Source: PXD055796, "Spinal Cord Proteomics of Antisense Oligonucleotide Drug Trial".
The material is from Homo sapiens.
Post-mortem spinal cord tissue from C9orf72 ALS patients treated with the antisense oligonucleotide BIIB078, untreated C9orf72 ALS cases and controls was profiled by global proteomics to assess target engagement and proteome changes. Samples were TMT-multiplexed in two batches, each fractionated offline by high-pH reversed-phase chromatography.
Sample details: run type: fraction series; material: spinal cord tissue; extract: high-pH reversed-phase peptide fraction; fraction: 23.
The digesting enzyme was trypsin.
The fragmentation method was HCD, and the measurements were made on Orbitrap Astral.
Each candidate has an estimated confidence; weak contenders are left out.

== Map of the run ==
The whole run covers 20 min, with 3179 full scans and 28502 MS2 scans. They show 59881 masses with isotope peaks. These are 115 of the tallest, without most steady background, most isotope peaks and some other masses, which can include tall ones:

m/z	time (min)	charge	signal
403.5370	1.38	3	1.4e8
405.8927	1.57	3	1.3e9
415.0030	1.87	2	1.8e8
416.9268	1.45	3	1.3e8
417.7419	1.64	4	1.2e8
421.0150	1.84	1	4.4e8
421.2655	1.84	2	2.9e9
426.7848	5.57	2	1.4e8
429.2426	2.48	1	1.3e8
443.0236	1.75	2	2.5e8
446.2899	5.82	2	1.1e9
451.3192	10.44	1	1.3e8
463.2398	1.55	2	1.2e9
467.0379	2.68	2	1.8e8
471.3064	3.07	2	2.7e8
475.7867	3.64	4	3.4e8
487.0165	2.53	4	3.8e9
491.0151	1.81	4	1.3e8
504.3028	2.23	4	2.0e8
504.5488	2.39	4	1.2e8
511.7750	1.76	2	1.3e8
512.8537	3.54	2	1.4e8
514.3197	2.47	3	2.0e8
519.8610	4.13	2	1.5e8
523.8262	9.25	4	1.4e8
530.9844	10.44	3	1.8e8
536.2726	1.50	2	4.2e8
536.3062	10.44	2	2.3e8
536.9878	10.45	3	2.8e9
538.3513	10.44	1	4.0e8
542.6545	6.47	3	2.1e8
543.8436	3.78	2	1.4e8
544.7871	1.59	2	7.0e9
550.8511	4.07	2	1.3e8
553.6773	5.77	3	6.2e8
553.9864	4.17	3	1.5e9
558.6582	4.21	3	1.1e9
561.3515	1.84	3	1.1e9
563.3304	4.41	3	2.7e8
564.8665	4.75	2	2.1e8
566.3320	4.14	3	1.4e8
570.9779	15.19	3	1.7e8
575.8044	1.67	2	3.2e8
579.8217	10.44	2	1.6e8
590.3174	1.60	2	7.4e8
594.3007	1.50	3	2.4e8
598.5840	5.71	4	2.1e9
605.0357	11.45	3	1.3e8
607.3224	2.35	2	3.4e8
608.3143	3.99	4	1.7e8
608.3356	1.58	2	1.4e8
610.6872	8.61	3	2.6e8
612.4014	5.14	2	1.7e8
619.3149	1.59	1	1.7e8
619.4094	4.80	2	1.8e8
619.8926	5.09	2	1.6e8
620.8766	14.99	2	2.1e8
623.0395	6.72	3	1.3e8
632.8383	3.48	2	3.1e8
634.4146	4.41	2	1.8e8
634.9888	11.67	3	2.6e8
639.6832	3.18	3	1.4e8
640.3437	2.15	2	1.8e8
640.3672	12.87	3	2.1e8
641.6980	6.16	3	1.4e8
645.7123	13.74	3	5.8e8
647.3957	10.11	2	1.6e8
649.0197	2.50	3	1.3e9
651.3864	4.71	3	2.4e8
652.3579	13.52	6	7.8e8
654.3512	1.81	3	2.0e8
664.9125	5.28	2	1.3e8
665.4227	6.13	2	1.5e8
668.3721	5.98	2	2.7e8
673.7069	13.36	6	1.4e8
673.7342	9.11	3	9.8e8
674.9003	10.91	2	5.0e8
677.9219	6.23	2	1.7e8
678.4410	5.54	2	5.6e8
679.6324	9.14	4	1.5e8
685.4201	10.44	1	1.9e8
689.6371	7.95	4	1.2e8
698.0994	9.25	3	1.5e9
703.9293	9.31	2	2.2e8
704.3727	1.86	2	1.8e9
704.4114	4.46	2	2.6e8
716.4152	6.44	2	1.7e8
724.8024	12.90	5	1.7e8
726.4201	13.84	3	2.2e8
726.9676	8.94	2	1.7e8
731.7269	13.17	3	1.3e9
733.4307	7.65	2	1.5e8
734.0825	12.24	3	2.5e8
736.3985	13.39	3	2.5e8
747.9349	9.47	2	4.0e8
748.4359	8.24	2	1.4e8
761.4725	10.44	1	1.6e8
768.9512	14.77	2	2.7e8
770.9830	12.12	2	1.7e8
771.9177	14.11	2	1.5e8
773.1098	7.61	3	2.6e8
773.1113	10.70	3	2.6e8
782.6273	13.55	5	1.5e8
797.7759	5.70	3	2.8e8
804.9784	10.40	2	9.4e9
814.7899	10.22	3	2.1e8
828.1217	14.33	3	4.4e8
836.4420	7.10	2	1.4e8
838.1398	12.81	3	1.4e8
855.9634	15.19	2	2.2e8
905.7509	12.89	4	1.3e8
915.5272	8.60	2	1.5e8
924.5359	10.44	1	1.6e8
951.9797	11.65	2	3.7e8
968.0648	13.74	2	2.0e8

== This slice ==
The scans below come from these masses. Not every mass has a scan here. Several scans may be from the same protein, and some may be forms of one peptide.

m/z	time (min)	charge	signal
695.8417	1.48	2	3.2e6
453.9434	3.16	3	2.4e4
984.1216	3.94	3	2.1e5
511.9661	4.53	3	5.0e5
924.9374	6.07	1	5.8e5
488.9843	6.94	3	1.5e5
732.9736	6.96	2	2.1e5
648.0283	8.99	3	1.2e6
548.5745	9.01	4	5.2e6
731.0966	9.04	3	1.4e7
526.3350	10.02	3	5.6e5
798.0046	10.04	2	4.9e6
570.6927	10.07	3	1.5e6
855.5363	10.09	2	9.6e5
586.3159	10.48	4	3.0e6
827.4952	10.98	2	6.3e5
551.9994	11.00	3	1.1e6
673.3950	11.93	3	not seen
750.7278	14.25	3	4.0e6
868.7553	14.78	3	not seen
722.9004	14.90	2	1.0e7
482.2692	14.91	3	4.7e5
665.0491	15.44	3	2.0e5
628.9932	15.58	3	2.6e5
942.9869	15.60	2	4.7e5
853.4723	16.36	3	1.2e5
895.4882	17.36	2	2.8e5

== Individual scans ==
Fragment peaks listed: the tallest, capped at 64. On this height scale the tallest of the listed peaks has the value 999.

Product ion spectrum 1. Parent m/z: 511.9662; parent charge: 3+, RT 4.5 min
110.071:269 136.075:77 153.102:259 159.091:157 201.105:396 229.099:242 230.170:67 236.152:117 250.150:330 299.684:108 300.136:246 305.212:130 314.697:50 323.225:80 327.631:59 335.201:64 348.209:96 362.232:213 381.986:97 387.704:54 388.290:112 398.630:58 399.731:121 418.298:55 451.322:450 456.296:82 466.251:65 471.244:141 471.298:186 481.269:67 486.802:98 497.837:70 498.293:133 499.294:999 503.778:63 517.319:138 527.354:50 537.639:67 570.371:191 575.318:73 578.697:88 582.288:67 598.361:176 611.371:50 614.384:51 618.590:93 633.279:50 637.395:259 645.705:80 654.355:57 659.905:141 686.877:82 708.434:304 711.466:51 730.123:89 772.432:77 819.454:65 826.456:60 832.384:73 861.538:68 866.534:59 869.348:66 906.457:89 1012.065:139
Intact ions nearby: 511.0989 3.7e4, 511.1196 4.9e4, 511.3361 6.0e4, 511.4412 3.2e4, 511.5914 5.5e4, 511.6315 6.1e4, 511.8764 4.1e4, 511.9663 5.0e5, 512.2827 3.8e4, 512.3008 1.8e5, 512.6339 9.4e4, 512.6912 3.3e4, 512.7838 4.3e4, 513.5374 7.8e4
Best match: [TMTpro]-GHVPMAWK[TMTpro] (confident)
Fragment assignments:
immonium H: 110.071
immonium W: 159.091
int PM-CO: 201.105
int PM: 229.099
b2^2: 250.150
b3^2: 299.684
int PMA: 300.136
whole tag: 305.212
b4^2: 348.209
b1: 362.232
y1: 451.322
a2: 471.298
b2: 499.294
a3: 570.371
b3: 598.361
y2: 637.395
y3: 708.434
b5: 826.456

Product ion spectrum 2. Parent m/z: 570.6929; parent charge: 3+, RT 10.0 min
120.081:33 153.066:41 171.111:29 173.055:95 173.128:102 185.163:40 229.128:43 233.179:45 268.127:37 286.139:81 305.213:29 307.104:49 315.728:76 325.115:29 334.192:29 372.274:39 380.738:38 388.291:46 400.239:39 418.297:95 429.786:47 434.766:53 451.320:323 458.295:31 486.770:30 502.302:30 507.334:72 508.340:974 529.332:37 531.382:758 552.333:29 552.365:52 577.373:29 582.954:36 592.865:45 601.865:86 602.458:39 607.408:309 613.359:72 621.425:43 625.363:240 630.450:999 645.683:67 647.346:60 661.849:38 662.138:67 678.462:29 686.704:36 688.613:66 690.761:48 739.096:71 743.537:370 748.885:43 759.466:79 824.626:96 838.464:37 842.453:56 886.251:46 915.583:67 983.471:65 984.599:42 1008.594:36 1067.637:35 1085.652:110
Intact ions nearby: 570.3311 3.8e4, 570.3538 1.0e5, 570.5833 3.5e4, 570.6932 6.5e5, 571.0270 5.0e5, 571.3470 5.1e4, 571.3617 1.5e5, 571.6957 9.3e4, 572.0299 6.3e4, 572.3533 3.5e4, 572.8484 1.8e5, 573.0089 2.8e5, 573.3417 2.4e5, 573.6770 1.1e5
Best match: [TMTpro]-LIVIGDSTVGK[TMTpro] (confident)
Fragment assignments:
int IG: 171.111
int GD: 173.055
int IGD: 286.139
whole tag: 305.213
b1: 418.297
y1: 451.320
y2: 508.340
b2: 531.382
a3: 602.458
y3: 607.408
b3: 630.450
b4: 743.537
b6: 915.583
b7-H2O: 984.599
b8-H2O: 1085.652

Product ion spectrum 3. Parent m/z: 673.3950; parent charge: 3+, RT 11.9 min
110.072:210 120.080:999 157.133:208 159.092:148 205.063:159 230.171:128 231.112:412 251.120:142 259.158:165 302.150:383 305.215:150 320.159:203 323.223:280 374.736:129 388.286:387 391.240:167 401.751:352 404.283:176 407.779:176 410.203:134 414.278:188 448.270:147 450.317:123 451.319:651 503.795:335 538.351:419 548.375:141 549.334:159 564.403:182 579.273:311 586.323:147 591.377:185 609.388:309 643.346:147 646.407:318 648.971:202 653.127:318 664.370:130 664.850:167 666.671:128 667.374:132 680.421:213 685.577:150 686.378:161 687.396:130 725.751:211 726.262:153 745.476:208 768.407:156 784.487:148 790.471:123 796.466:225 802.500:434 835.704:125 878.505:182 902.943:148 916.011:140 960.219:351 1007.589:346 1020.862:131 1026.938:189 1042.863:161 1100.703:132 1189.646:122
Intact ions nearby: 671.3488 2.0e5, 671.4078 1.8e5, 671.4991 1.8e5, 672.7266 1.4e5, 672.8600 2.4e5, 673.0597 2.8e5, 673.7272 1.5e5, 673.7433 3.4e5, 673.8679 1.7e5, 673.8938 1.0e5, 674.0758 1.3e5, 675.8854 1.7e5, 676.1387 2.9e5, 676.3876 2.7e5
Best match: [TMTpro]-VLEVGFGM[Oxidation]AIAASK[TMTpro] with an M+1 precursor (confident)
Fragment assignments:
immonium F: 120.080
whole tag: 305.215
b1: 404.283
y1: 451.319
y2: 538.351
y3-H2O: 591.377
y3: 609.388
b3: 646.407
y4: 680.421
y11^2: 686.378
b4: 745.476
b5-H2O: 784.487
b5: 802.500

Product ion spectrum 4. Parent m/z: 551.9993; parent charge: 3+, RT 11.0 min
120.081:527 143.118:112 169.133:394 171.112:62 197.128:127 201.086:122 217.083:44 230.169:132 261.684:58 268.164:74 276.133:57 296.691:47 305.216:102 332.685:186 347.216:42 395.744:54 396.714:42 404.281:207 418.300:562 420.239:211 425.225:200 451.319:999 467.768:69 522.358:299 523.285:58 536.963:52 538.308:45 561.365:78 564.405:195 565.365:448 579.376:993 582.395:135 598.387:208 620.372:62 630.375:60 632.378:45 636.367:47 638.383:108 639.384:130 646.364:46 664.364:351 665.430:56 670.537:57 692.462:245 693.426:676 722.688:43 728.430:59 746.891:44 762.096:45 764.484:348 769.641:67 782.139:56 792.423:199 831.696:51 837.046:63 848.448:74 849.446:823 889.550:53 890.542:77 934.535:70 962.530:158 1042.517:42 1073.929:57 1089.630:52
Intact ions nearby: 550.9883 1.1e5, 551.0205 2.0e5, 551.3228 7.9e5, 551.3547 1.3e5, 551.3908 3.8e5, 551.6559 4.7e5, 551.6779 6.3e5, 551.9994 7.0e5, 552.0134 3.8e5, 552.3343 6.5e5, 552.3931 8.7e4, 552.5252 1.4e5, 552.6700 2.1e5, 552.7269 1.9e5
Best match: [TMTpro]-DMLQGIIGAK[TMTpro] (confident)
Fragment assignments:
int GI-CO: 143.118
int GI: 171.112
y2^2: 261.684
whole tag: 305.216
b1: 420.239
y1: 451.319
y2: 522.358
a2: 523.285
y3-H2O: 561.365
y3: 579.376
a3: 636.367
b3: 664.364
y4: 692.462
b4: 792.423
b5: 849.446
a6: 934.535
b6: 962.530

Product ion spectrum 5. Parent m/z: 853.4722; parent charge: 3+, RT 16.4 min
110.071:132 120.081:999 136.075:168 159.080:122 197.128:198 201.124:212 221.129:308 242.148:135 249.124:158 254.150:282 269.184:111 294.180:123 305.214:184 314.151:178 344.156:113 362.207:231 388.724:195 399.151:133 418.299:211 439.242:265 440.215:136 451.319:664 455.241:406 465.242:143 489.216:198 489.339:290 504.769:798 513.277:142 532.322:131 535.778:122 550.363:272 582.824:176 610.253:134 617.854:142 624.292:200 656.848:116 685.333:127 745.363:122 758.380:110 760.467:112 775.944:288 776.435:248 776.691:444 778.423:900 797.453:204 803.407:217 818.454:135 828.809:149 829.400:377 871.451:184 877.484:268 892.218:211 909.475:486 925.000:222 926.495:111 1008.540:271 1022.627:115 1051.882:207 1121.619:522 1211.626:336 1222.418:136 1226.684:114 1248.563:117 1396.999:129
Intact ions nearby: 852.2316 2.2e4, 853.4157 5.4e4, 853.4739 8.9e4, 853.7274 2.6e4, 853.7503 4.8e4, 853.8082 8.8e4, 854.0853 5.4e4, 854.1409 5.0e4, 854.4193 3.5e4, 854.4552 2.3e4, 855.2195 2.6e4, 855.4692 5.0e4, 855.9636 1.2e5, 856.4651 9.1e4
Best match: [TMTpro]-TGSDLMVLLLLGDESMQK[TMTpro] (fairly confident)
Fragment assignments:
whole tag: 305.214
y1: 451.319
y5-NH3^2: 455.241
y11^2: 775.944
b5: 778.423
y4: 797.453
b6: 909.475
y5: 926.495
b7: 1008.540
b8: 1121.619
y8: 1211.626

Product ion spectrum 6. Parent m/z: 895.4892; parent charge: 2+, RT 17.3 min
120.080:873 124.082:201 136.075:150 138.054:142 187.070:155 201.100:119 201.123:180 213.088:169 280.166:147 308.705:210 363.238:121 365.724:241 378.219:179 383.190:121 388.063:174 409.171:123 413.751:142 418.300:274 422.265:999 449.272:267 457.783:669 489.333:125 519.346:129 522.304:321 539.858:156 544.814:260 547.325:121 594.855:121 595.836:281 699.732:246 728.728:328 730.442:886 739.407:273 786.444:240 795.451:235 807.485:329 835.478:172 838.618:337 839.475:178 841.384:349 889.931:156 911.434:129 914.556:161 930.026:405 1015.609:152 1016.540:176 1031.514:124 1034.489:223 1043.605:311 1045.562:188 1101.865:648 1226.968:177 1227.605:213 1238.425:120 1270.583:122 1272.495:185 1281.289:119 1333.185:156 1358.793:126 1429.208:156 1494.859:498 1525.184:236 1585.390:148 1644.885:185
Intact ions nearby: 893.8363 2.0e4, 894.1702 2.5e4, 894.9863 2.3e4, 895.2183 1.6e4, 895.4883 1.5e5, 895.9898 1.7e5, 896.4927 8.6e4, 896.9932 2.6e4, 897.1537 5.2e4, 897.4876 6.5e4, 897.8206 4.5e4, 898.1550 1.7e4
Best match: no peptide assigned

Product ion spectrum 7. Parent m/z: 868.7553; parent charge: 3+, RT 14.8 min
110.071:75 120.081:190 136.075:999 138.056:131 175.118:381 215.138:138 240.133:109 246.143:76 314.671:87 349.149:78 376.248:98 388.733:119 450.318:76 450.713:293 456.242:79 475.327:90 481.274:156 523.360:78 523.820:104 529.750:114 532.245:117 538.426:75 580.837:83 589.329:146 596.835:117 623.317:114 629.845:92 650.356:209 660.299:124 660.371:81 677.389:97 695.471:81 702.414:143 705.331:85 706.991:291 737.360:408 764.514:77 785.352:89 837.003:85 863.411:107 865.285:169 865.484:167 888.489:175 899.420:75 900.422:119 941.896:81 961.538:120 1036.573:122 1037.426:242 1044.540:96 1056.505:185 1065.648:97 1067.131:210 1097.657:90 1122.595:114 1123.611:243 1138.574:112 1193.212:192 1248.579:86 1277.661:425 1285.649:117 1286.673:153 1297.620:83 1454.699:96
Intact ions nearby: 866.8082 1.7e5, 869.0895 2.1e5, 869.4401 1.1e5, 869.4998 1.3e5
Best match: [TMTpro]-GTC[Carbamidomethyl]NYYANAYSFWLATIER (confident)
Fragment assignments:
immonium F: 120.081
immonium Y: 136.075
y1: 175.118
int YAN: 349.149
y5: 589.329
b3: 623.317
y6: 702.414
b4: 737.360
y7: 888.489
b5: 900.422
y9: 1122.595
b8: 1248.579
y10: 1285.649

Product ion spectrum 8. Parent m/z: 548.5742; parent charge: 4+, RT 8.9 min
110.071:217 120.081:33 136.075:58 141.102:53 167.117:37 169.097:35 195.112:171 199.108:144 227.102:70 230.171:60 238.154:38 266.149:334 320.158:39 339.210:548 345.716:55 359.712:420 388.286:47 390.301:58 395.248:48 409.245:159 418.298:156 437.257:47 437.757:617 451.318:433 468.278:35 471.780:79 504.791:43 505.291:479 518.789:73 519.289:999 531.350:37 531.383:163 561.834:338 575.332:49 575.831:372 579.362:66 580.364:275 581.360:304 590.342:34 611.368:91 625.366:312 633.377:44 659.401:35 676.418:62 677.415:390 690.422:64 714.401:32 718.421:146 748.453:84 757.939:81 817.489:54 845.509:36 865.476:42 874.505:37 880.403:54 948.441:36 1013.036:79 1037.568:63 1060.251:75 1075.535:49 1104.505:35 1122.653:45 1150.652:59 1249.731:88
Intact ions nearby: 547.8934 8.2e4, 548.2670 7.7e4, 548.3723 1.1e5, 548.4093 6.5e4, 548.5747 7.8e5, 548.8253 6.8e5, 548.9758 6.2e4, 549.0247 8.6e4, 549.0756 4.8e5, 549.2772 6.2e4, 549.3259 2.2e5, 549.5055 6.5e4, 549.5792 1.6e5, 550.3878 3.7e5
Best match: [TMTpro]-YLHVGYIVPPAPEK[TMTpro] (confident)
Fragment assignments:
immonium H: 110.071
immonium Y: 136.075
int PA-CO: 141.102
int PP-CO: 167.117
int PA: 169.097
int PP: 195.112
int PE-CO: 199.108
int PE: 227.102
int PPA: 266.149
int VGY: 320.158
y3^2: 339.210
b3^2: 359.712
b4^2: 409.245
b5^2: 437.757
y1: 451.318
b1: 468.278
y6^2: 471.780
b6^2: 519.289
y13^3: 575.332
b7^2: 575.831
y2: 580.364
b2: 581.360
b8^2: 625.366
y9^2: 659.401
y3: 677.415
a3: 690.422
b3: 718.421
y4: 748.453
b11^2: 757.939
b4: 817.489
y5: 845.509
b5: 874.505
b6: 1037.568
a7: 1122.653
b7: 1150.652
b8: 1249.731

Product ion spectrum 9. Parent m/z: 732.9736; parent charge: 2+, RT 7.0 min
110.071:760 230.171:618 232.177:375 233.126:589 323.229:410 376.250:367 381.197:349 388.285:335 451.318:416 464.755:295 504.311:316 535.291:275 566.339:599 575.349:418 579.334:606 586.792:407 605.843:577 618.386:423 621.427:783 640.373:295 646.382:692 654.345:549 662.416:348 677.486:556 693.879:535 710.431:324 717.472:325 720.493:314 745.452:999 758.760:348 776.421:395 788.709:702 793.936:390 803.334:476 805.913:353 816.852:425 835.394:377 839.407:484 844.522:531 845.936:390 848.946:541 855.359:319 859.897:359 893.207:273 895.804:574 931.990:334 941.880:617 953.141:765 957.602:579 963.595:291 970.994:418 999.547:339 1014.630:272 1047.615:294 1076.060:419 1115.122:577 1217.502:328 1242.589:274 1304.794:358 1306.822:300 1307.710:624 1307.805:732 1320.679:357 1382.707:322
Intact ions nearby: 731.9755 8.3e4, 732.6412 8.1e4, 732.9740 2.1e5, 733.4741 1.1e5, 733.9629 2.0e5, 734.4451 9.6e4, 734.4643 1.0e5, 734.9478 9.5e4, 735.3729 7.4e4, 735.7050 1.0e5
Best match: [TMTpro]-AGAAAVVLGK[TMTpro] (confident)
Fragment assignments:
b1: 376.250
y1: 451.318
b3: 504.311
b4: 575.349
a5: 618.386
y3: 621.427
b5: 646.382
y4: 720.493
b6: 745.452
b7: 844.522
b8: 957.602
b9: 1014.630

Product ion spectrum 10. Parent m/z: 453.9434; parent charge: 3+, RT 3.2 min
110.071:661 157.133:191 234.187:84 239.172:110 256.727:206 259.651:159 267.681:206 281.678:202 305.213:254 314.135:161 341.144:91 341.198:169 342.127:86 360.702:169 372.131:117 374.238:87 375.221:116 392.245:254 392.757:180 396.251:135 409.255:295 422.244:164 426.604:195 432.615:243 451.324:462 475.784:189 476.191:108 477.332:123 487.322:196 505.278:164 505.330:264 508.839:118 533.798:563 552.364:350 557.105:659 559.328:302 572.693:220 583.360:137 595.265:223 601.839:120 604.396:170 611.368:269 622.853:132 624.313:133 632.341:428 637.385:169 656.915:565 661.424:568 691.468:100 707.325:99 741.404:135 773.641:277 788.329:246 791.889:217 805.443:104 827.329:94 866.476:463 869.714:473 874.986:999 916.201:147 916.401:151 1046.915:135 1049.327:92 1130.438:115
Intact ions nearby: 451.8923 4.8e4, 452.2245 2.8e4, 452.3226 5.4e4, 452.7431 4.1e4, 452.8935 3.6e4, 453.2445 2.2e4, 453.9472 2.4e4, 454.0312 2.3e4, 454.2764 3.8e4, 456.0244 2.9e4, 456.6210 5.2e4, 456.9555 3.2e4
Best match: [TMTpro]-SIVGM[Oxidation]TK[TMTpro] (confident)
Fragment assignments:
y2-H2O^2: 267.681
whole tag: 305.213
y3-H2O^2: 341.198
b1: 392.245
y1: 451.324
y6-H2O^2: 475.784
a2: 477.332
b2-H2O: 487.322
b2: 505.330
y2: 552.364
b3: 604.396
b4: 661.424

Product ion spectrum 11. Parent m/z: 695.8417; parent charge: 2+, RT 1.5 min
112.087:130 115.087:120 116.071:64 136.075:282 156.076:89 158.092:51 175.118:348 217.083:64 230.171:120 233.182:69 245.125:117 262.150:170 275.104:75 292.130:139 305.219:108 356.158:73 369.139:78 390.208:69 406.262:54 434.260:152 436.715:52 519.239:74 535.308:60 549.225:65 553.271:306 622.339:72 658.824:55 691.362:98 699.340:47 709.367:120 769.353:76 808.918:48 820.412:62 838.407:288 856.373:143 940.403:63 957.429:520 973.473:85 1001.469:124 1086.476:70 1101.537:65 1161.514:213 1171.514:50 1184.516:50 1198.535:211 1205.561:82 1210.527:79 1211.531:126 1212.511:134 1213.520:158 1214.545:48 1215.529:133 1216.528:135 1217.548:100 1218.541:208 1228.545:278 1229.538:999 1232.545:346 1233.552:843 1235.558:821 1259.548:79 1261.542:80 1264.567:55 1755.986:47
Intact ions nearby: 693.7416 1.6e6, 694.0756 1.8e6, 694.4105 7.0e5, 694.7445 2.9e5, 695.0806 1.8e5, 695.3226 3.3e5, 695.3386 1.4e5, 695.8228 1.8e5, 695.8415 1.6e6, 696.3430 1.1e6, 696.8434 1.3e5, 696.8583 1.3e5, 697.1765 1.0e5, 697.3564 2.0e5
Best match: [TMTpro]-ETSSEYQSR (confident)
Fragment assignments:
immonium R-NH3: 112.087
immonium Y: 136.075
y1-NH3: 158.092
y1: 175.118
y2-NH3: 245.125
y2: 262.150
y3: 390.208
a1: 406.262
b1: 434.260
b2: 535.308
y4: 553.271
b3: 622.339
b4-H2O: 691.362
b4: 709.367
y6: 769.353
b5: 838.407
y7: 856.373
y8-NH3: 940.403
y8: 957.429
a6: 973.473
b6: 1001.469
b8-H2O: 1198.535

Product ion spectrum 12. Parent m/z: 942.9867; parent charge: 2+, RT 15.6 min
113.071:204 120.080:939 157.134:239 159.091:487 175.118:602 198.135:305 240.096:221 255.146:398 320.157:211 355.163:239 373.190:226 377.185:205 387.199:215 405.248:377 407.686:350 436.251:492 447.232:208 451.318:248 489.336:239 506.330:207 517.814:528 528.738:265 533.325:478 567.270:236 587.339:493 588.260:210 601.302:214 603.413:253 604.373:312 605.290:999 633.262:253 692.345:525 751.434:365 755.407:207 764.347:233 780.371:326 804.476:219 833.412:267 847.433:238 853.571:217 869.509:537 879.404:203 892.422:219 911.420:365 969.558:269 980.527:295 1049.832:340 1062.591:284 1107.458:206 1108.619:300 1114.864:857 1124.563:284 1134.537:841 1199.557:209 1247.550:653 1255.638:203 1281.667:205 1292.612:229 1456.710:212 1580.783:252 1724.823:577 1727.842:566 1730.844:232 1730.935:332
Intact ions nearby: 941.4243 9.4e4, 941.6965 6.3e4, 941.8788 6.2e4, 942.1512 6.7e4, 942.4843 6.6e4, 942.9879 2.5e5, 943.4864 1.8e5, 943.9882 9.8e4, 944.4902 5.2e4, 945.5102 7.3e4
Best match: [TMTpro]-ALDFPGFLDMMAPR (fairly confident)
Fragment assignments:
immonium F: 120.080
y1: 175.118
y2-NH3: 255.146
b2: 489.336
y5-NH3: 588.260
b3: 604.373
y5: 605.290
b4: 751.434
y7: 833.412
y10: 1134.537

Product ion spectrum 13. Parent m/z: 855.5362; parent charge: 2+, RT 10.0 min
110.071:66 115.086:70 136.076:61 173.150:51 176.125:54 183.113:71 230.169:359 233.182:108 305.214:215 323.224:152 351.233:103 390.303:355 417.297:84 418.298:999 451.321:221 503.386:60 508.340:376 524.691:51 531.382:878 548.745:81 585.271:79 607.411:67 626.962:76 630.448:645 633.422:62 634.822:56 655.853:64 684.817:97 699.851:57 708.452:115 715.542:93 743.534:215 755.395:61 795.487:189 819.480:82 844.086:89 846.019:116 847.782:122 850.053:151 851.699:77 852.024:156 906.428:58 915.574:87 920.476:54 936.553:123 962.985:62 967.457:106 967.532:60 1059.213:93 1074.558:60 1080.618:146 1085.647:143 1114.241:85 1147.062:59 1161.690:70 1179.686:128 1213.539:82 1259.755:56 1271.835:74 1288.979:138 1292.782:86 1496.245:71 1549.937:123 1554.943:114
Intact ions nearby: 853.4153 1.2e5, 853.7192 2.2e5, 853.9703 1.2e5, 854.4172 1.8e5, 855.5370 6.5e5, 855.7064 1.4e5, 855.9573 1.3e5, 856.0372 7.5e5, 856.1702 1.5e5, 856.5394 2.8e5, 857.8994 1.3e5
Same neutral mass as scan 2, at another charge and at about the same time. Shared peaks include scan 2's b1, b2, b3, b4, b6, y1, y2 and y3.
Best match: [TMTpro]-LIVIGDSTVGK[TMTpro] (confident)
Fragment assignments:
whole tag: 305.214
a1: 390.303
b1: 418.298
y1: 451.321
a2: 503.386
y2: 508.340
b2: 531.382
y3: 607.411
b3: 630.448
y4: 708.452
a4: 715.542
b4: 743.534
y5: 795.487
b6: 915.574
y7: 967.532
y8: 1080.618
b8-H2O: 1085.647
y9-H2O: 1161.690
y9: 1179.686
b10: 1259.755
y10: 1292.782

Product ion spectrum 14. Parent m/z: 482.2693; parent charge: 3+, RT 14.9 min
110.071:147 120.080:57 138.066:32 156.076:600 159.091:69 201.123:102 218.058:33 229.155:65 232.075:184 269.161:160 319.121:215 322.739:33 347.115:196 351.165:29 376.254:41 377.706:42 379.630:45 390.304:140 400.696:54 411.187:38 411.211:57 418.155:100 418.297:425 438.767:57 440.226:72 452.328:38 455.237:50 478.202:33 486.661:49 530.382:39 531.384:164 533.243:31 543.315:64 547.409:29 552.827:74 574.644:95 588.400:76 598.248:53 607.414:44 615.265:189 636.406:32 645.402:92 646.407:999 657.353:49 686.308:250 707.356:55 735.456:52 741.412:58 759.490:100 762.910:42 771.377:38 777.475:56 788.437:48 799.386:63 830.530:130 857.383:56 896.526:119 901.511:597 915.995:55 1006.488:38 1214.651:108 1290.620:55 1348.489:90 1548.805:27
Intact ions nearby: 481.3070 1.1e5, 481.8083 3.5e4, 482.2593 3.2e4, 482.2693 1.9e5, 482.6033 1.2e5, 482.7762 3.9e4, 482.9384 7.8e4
Best match: [TMTpro]-LLDIAC[Carbamidomethyl]WIH (confident)
Fragment assignments:
immonium H: 110.071
y1-H2O: 138.066
y1: 156.076
immonium W: 159.091
int AC[Carbamidomethyl]: 232.075
y2: 269.161
int C[Carbamidomethyl]W-CO: 319.121
int C[Carbamidomethyl]W: 347.115
a1: 390.304
int AC[Carbamidomethyl]W: 418.155
b1: 418.297
y3: 455.237
b2: 531.384
y4: 615.265
b3: 646.407
y5: 686.308
b4: 759.490
y6: 799.386
b5: 830.530

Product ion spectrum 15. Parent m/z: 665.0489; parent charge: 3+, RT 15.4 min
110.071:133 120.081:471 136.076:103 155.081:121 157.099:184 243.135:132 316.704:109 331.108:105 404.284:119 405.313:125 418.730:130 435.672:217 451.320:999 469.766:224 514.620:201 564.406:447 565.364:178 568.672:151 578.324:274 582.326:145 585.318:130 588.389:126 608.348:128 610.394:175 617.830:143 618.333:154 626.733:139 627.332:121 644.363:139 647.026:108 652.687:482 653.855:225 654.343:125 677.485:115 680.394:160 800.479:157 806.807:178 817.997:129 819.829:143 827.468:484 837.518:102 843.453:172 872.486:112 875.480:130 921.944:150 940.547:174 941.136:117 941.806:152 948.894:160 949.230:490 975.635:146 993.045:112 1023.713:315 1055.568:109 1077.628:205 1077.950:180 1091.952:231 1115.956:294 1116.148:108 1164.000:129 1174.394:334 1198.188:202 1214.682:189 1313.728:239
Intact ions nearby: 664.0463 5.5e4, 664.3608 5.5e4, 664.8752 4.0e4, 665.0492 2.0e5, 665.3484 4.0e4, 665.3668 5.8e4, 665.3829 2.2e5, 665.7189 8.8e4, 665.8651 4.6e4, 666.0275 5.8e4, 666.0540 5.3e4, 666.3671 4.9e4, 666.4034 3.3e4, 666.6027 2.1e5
Best match: [TMTpro]-FIDFIDTC[Carbamidomethyl]LIK[TMTpro] (confident)
Fragment assignments:
immonium F: 120.081
y1: 451.320
y10^3: 514.620
y2: 564.406
b2: 565.364
y3: 677.485
b3: 680.394
b4: 827.468
y4: 837.518
b5: 940.547
b6: 1055.568
y8: 1313.728

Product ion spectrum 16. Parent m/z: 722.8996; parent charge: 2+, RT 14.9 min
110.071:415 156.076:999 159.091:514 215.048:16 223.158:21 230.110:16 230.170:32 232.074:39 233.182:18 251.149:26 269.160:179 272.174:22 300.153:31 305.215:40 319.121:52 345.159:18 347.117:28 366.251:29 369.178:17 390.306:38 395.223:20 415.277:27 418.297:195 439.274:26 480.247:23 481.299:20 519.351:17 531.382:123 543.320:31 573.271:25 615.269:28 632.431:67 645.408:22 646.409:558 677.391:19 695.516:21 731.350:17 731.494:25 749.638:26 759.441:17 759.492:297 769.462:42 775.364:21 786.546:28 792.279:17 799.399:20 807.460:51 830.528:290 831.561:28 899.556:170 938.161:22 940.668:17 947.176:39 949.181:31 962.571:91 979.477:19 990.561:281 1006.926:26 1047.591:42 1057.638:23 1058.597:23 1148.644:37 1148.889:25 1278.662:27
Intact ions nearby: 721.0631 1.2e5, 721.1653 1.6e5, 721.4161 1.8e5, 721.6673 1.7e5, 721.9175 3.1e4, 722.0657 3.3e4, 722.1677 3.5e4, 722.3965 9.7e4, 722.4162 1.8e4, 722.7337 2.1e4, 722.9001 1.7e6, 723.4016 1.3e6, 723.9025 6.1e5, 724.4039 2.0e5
The same neutral mass as scan 14, at another charge and at about the same time. Recurring here: scan 14's b1, b2, b3, b4, b5, y1, y2 and y4.
Best match: [TMTpro]-LLDIAC[Carbamidomethyl]WIH (confident)
Fragment assignments:
immonium H: 110.071
y1: 156.076
immonium W: 159.091
int AC[Carbamidomethyl]: 232.074
y2-H2O: 251.149
y2: 269.160
int DIA: 300.153
whole tag: 305.215
int C[Carbamidomethyl]W-CO: 319.121
int IAC[Carbamidomethyl]: 345.159
int C[Carbamidomethyl]W: 347.117
a1: 390.306
b1: 418.297
b2: 531.382
y4: 615.269
b3: 646.409
a4: 731.494
b4: 759.492
b5: 830.528
b6: 990.561

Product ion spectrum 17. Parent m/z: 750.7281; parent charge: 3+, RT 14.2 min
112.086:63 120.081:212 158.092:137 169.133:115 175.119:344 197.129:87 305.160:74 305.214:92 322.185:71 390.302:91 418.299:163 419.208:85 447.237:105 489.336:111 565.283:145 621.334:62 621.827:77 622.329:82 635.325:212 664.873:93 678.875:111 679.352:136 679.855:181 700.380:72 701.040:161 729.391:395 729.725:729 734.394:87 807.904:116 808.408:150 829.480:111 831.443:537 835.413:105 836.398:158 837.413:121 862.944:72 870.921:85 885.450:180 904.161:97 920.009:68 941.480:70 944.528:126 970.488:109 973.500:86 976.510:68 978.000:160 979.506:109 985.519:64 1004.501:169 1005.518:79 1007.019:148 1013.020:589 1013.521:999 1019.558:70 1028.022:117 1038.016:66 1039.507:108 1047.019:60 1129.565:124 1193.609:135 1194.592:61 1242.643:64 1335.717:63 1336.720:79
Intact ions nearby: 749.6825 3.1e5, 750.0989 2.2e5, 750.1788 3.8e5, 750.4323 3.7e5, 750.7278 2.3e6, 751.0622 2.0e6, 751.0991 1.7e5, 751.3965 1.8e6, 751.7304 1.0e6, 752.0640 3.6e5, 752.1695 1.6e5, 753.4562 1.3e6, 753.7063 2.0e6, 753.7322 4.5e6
Best match: no peptide assigned

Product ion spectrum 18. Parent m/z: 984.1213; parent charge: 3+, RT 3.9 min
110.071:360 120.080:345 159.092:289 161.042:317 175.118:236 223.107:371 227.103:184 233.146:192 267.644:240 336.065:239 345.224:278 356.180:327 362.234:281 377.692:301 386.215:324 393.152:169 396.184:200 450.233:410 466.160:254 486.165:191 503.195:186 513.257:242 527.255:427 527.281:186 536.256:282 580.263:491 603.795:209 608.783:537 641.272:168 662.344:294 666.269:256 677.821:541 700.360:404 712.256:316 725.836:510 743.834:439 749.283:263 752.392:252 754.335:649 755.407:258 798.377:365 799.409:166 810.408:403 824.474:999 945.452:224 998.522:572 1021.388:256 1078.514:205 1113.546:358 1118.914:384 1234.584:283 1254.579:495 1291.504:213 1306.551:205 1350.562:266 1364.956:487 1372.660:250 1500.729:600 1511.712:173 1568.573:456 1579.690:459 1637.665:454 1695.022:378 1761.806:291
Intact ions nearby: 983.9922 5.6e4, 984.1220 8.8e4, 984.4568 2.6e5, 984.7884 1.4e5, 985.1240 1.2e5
Best match: [TMTpro]-DNQHQGSYSEGAQMN[Deamidated]GIQPEEIGR (confident)
Fragment assignments:
immonium H: 110.071
y1: 175.118
y3: 345.224
b7-H2O^2: 527.255
b7^2: 536.256
b8-H2O^2: 608.783
b3: 662.344
y12-H2O^2: 677.821
y6: 700.360
b10^2: 725.836
b11^2: 754.335
b4: 799.409
y7-H2O: 810.408
y9: 998.522
y10: 1113.546
b8: 1234.584
y12: 1372.660
y14: 1500.729

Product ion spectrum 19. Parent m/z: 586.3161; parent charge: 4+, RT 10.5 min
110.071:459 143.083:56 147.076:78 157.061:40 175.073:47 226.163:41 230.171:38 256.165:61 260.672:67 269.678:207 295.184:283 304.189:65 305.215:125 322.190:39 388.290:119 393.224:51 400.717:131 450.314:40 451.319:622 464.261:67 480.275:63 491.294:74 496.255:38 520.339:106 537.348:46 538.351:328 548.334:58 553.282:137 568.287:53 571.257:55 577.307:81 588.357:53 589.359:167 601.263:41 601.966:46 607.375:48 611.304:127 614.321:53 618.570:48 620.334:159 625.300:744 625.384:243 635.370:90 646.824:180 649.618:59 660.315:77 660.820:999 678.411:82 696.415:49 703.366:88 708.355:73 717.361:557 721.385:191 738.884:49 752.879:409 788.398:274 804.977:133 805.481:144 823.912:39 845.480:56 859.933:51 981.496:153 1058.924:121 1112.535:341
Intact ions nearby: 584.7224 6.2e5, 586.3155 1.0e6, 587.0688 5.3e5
Best match: [TMTpro]-WETPYMHALAAAASSK[TMTpro] (confident)
Fragment assignments:
immonium H: 110.071
int AA: 143.083
int SS-CO: 147.076
int SS-H2O: 157.061
int SS: 175.073
y1^2: 226.163
int ALA: 256.165
y2-H2O^2: 260.672
y2^2: 269.678
y3-H2O^2: 304.189
whole tag: 305.215
int HALA: 393.224
y1: 451.319
b1: 491.294
y2-H2O: 520.339
y2: 538.351
y3-H2O: 607.375
b2: 620.334
b7^2: 625.300
y3: 625.384
b8^2: 660.820
y4-H2O: 678.411
y4: 696.415
b3-H2O: 703.366
b9-H2O^2: 708.355
b9^2: 717.361
b3: 721.385
b10^2: 752.879
b11^2: 788.398
b12^2: 823.912
b5: 981.496
b6: 1112.535

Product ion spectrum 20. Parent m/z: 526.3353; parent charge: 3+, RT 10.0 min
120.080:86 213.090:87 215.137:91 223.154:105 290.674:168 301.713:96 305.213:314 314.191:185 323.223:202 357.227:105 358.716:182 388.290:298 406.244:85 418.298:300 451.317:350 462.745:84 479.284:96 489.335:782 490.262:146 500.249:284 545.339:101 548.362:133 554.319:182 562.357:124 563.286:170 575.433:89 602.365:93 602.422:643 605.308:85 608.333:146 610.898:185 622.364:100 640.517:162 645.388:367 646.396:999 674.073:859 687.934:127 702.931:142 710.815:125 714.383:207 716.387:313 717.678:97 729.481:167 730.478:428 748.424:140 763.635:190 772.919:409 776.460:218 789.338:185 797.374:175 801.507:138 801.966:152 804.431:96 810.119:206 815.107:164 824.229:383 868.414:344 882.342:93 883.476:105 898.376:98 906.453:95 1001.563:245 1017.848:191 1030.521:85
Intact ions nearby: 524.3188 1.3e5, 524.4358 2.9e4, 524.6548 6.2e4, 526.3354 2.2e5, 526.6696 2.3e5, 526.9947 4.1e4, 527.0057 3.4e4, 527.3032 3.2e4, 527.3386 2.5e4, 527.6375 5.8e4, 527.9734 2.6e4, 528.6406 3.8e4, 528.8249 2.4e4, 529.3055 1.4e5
Best match: [TMTpro]-LALQALTE[Dehydrated]K[TMTpro] (tentative); alternatively [TMTpro]-LALQALT[Dehydrated]EK[TMTpro] (doubtful)
The fragments leave the site open.
Fragment assignments, taking the likeliest candidate:
whole tag: 305.213
b1: 418.298
y1: 451.317
y6-H2O^2: 479.284
b2: 489.335
y2: 562.357
b3: 602.422
y3-H2O: 645.388
b4: 730.478
b5: 801.507

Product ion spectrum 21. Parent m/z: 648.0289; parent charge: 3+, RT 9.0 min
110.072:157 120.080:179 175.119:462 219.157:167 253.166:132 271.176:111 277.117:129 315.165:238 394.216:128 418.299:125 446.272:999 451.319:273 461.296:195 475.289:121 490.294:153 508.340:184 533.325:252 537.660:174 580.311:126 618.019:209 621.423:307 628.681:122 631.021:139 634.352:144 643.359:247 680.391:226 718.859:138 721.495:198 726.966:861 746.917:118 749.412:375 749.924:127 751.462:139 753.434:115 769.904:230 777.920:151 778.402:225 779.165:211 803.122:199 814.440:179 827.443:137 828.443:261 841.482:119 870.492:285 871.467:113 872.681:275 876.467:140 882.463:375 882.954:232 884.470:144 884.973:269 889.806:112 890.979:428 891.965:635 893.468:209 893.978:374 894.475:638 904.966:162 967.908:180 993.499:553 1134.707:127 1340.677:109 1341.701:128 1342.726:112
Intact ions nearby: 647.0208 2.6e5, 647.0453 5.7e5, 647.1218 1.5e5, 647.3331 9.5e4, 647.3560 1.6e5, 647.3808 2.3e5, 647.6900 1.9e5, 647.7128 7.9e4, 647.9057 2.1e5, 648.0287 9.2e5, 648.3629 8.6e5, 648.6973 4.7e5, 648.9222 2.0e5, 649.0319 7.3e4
Best match: [TMTpro]-VEFLRPSFTDGTIR (fairly confident)
Fragment assignments:
immonium F: 120.080
y1: 175.119
y2-NH3: 271.176
y4: 446.272
b5^2: 475.289
b2: 533.325
b3: 680.391
y13^2: 769.904
y9: 993.499

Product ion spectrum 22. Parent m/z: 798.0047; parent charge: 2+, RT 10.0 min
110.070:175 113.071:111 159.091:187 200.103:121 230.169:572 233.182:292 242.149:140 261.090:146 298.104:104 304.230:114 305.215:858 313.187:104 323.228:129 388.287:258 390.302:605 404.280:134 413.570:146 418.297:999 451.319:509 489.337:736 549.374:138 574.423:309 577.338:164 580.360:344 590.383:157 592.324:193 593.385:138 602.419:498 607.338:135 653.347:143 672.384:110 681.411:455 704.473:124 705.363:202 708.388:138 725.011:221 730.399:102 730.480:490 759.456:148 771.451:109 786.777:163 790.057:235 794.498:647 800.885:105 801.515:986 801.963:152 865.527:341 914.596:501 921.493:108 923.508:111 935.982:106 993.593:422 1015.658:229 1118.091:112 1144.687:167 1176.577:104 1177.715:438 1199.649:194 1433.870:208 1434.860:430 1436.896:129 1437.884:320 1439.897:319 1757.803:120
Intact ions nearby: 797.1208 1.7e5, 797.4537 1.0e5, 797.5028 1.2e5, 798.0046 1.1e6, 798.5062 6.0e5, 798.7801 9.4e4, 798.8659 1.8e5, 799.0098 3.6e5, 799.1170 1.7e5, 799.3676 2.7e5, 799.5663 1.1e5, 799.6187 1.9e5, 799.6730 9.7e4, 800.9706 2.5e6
Best match: [TMTpro]-LALQALTEK[TMTpro] (confident)
Fragment assignments:
int QA: 200.103
int LQ: 242.149
whole tag: 305.215
int ALQ: 313.187
a1: 390.302
b1: 418.297
y1: 451.319
b2: 489.337
a3: 574.423
y2: 580.360
b3: 602.419
y3: 681.411
b4: 730.480
y4: 794.498
b5: 801.515
y5: 865.527
b6: 914.596
y6: 993.593
b7: 1015.658
b8: 1144.687
y8: 1177.715

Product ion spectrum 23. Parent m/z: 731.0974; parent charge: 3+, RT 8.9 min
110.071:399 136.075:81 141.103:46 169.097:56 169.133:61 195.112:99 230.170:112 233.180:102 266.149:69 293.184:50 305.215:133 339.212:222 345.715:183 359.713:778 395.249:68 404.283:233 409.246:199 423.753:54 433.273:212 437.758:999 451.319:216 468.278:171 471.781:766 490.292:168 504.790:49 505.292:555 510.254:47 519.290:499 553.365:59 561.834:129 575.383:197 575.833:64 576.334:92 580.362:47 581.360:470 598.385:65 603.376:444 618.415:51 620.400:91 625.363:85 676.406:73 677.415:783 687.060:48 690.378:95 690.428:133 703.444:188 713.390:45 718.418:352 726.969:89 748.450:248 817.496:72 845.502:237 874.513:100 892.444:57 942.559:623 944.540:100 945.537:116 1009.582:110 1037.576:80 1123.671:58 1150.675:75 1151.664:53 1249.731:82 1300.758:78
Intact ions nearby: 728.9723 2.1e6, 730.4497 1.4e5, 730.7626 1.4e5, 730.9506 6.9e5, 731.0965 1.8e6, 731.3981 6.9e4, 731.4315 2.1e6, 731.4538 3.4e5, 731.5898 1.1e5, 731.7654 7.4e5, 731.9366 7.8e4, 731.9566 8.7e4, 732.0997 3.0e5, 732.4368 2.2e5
The same neutral mass as scan 8, in a different charge state and at about the same time. Recurring here: that scan's b8^2, y1, y2, y3, y3^2, y4, y5 and y6^2.
Best match: [TMTpro]-YLHVGYIVPPAPEK[TMTpro] (confident)
Fragment assignments:
immonium H: 110.071
immonium Y: 136.075
int PA-CO: 141.103
int PA: 169.097
int PP: 195.112
int PPA: 266.149
whole tag: 305.215
y3^2: 339.212
b3^2: 359.713
b4^2: 409.246
b5^2: 437.758
y1: 451.319
b1: 468.278
y6^2: 471.781
b6^2: 519.290
a2: 553.365
b7^2: 575.833
y2: 580.362
b2: 581.360
b8^2: 625.363
y3: 677.415
a3: 690.428
b3: 718.418
y4: 748.450
b4: 817.496
y5: 845.502
b5: 874.513
y6: 942.559
a6: 1009.582
b6: 1037.576
b7: 1150.675
b8: 1249.731
y9-NH3: 1300.758

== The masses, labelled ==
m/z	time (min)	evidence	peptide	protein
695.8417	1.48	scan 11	[TMTpro]-ETSSEYQSR	HNMT
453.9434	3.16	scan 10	[TMTpro]-SIVGM[Oxidation]TK[TMTpro]	SNX2
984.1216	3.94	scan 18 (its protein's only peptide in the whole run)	[TMTpro]-DNQHQGSYSEGAQMN[Deamidated]GIQPEEIGR	USO1 (rests on one peptide)
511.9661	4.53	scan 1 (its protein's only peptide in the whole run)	[TMTpro]-GHVPMAWK[TMTpro]	TYK2 (rests on one peptide)
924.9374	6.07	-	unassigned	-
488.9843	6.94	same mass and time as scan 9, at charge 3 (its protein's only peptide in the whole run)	[TMTpro]-AGAAAVVLGK[TMTpro]	KLHDC8B (rests on one peptide)
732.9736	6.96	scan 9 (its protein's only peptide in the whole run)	[TMTpro]-AGAAAVVLGK[TMTpro]	KLHDC8B (rests on one peptide)
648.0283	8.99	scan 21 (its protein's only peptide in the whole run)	[TMTpro]-VEFLRPSFTDGTIR	NECTIN1 (rests on one peptide)
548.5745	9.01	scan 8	[TMTpro]-YLHVGYIVPPAPEK[TMTpro]	SNX2
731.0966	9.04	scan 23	[TMTpro]-YLHVGYIVPPAPEK[TMTpro]	SNX2
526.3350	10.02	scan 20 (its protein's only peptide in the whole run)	[TMTpro]-LALQALTE[Dehydrated]K[TMTpro] (site uncertain)	CKAP4 (rests on one peptide)
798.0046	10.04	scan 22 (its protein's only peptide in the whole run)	[TMTpro]-LALQALTEK[TMTpro]	CKAP4 (rests on one peptide)
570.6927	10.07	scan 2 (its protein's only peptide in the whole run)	[TMTpro]-LIVIGDSTVGK[TMTpro]	RAB39A (or a close relative) (rests on one peptide)
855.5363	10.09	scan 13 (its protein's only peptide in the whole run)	[TMTpro]-LIVIGDSTVGK[TMTpro]	RAB39A (or a close relative) (rests on one peptide)
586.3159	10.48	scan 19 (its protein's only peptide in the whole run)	[TMTpro]-WETPYMHALAAAASSK[TMTpro]	GAMT (rests on one peptide)
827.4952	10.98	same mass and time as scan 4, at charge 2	[TMTpro]-DMLQGIIGAK[TMTpro]	STOM
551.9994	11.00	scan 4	[TMTpro]-DMLQGIIGAK[TMTpro]	STOM
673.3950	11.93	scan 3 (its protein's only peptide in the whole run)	[TMTpro]-VLEVGFGM[Oxidation]AIAASK[TMTpro] with an M+1 precursor	GAMT (rests on one peptide)
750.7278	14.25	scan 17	unassigned	-
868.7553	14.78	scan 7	[TMTpro]-GTC[Carbamidomethyl]NYYANAYSFWLATIER	COL4A1
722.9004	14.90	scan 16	[TMTpro]-LLDIAC[Carbamidomethyl]WIH	CTSD
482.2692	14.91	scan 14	[TMTpro]-LLDIAC[Carbamidomethyl]WIH	CTSD
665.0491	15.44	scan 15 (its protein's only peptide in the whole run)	[TMTpro]-FIDFIDTC[Carbamidomethyl]LIK[TMTpro]	MINK1 (rests on one peptide)
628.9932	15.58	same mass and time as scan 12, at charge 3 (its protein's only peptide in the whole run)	[TMTpro]-ALDFPGFLDMMAPR	FCHSD1 (rests on one peptide)
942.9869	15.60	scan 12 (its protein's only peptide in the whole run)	[TMTpro]-ALDFPGFLDMMAPR	FCHSD1 (rests on one peptide)
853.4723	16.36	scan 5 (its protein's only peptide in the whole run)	[TMTpro]-TGSDLMVLLLLGDESMQK[TMTpro]	RAP1GDS1 (rests on one peptide)
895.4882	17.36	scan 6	unassigned	-

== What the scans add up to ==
- Scans 3 and 19: 2 peptides of Guanidinoacetate N-methyltransferase (GAMT, Q14353). These scans cover residues 45-60 and 64-77 of its 236 residues.
- Scans 8, 10 and 23: 2 peptides of Sorting nexin-2 (SNX2, O60749). These scans cover residues 198-218 of its 519 residues.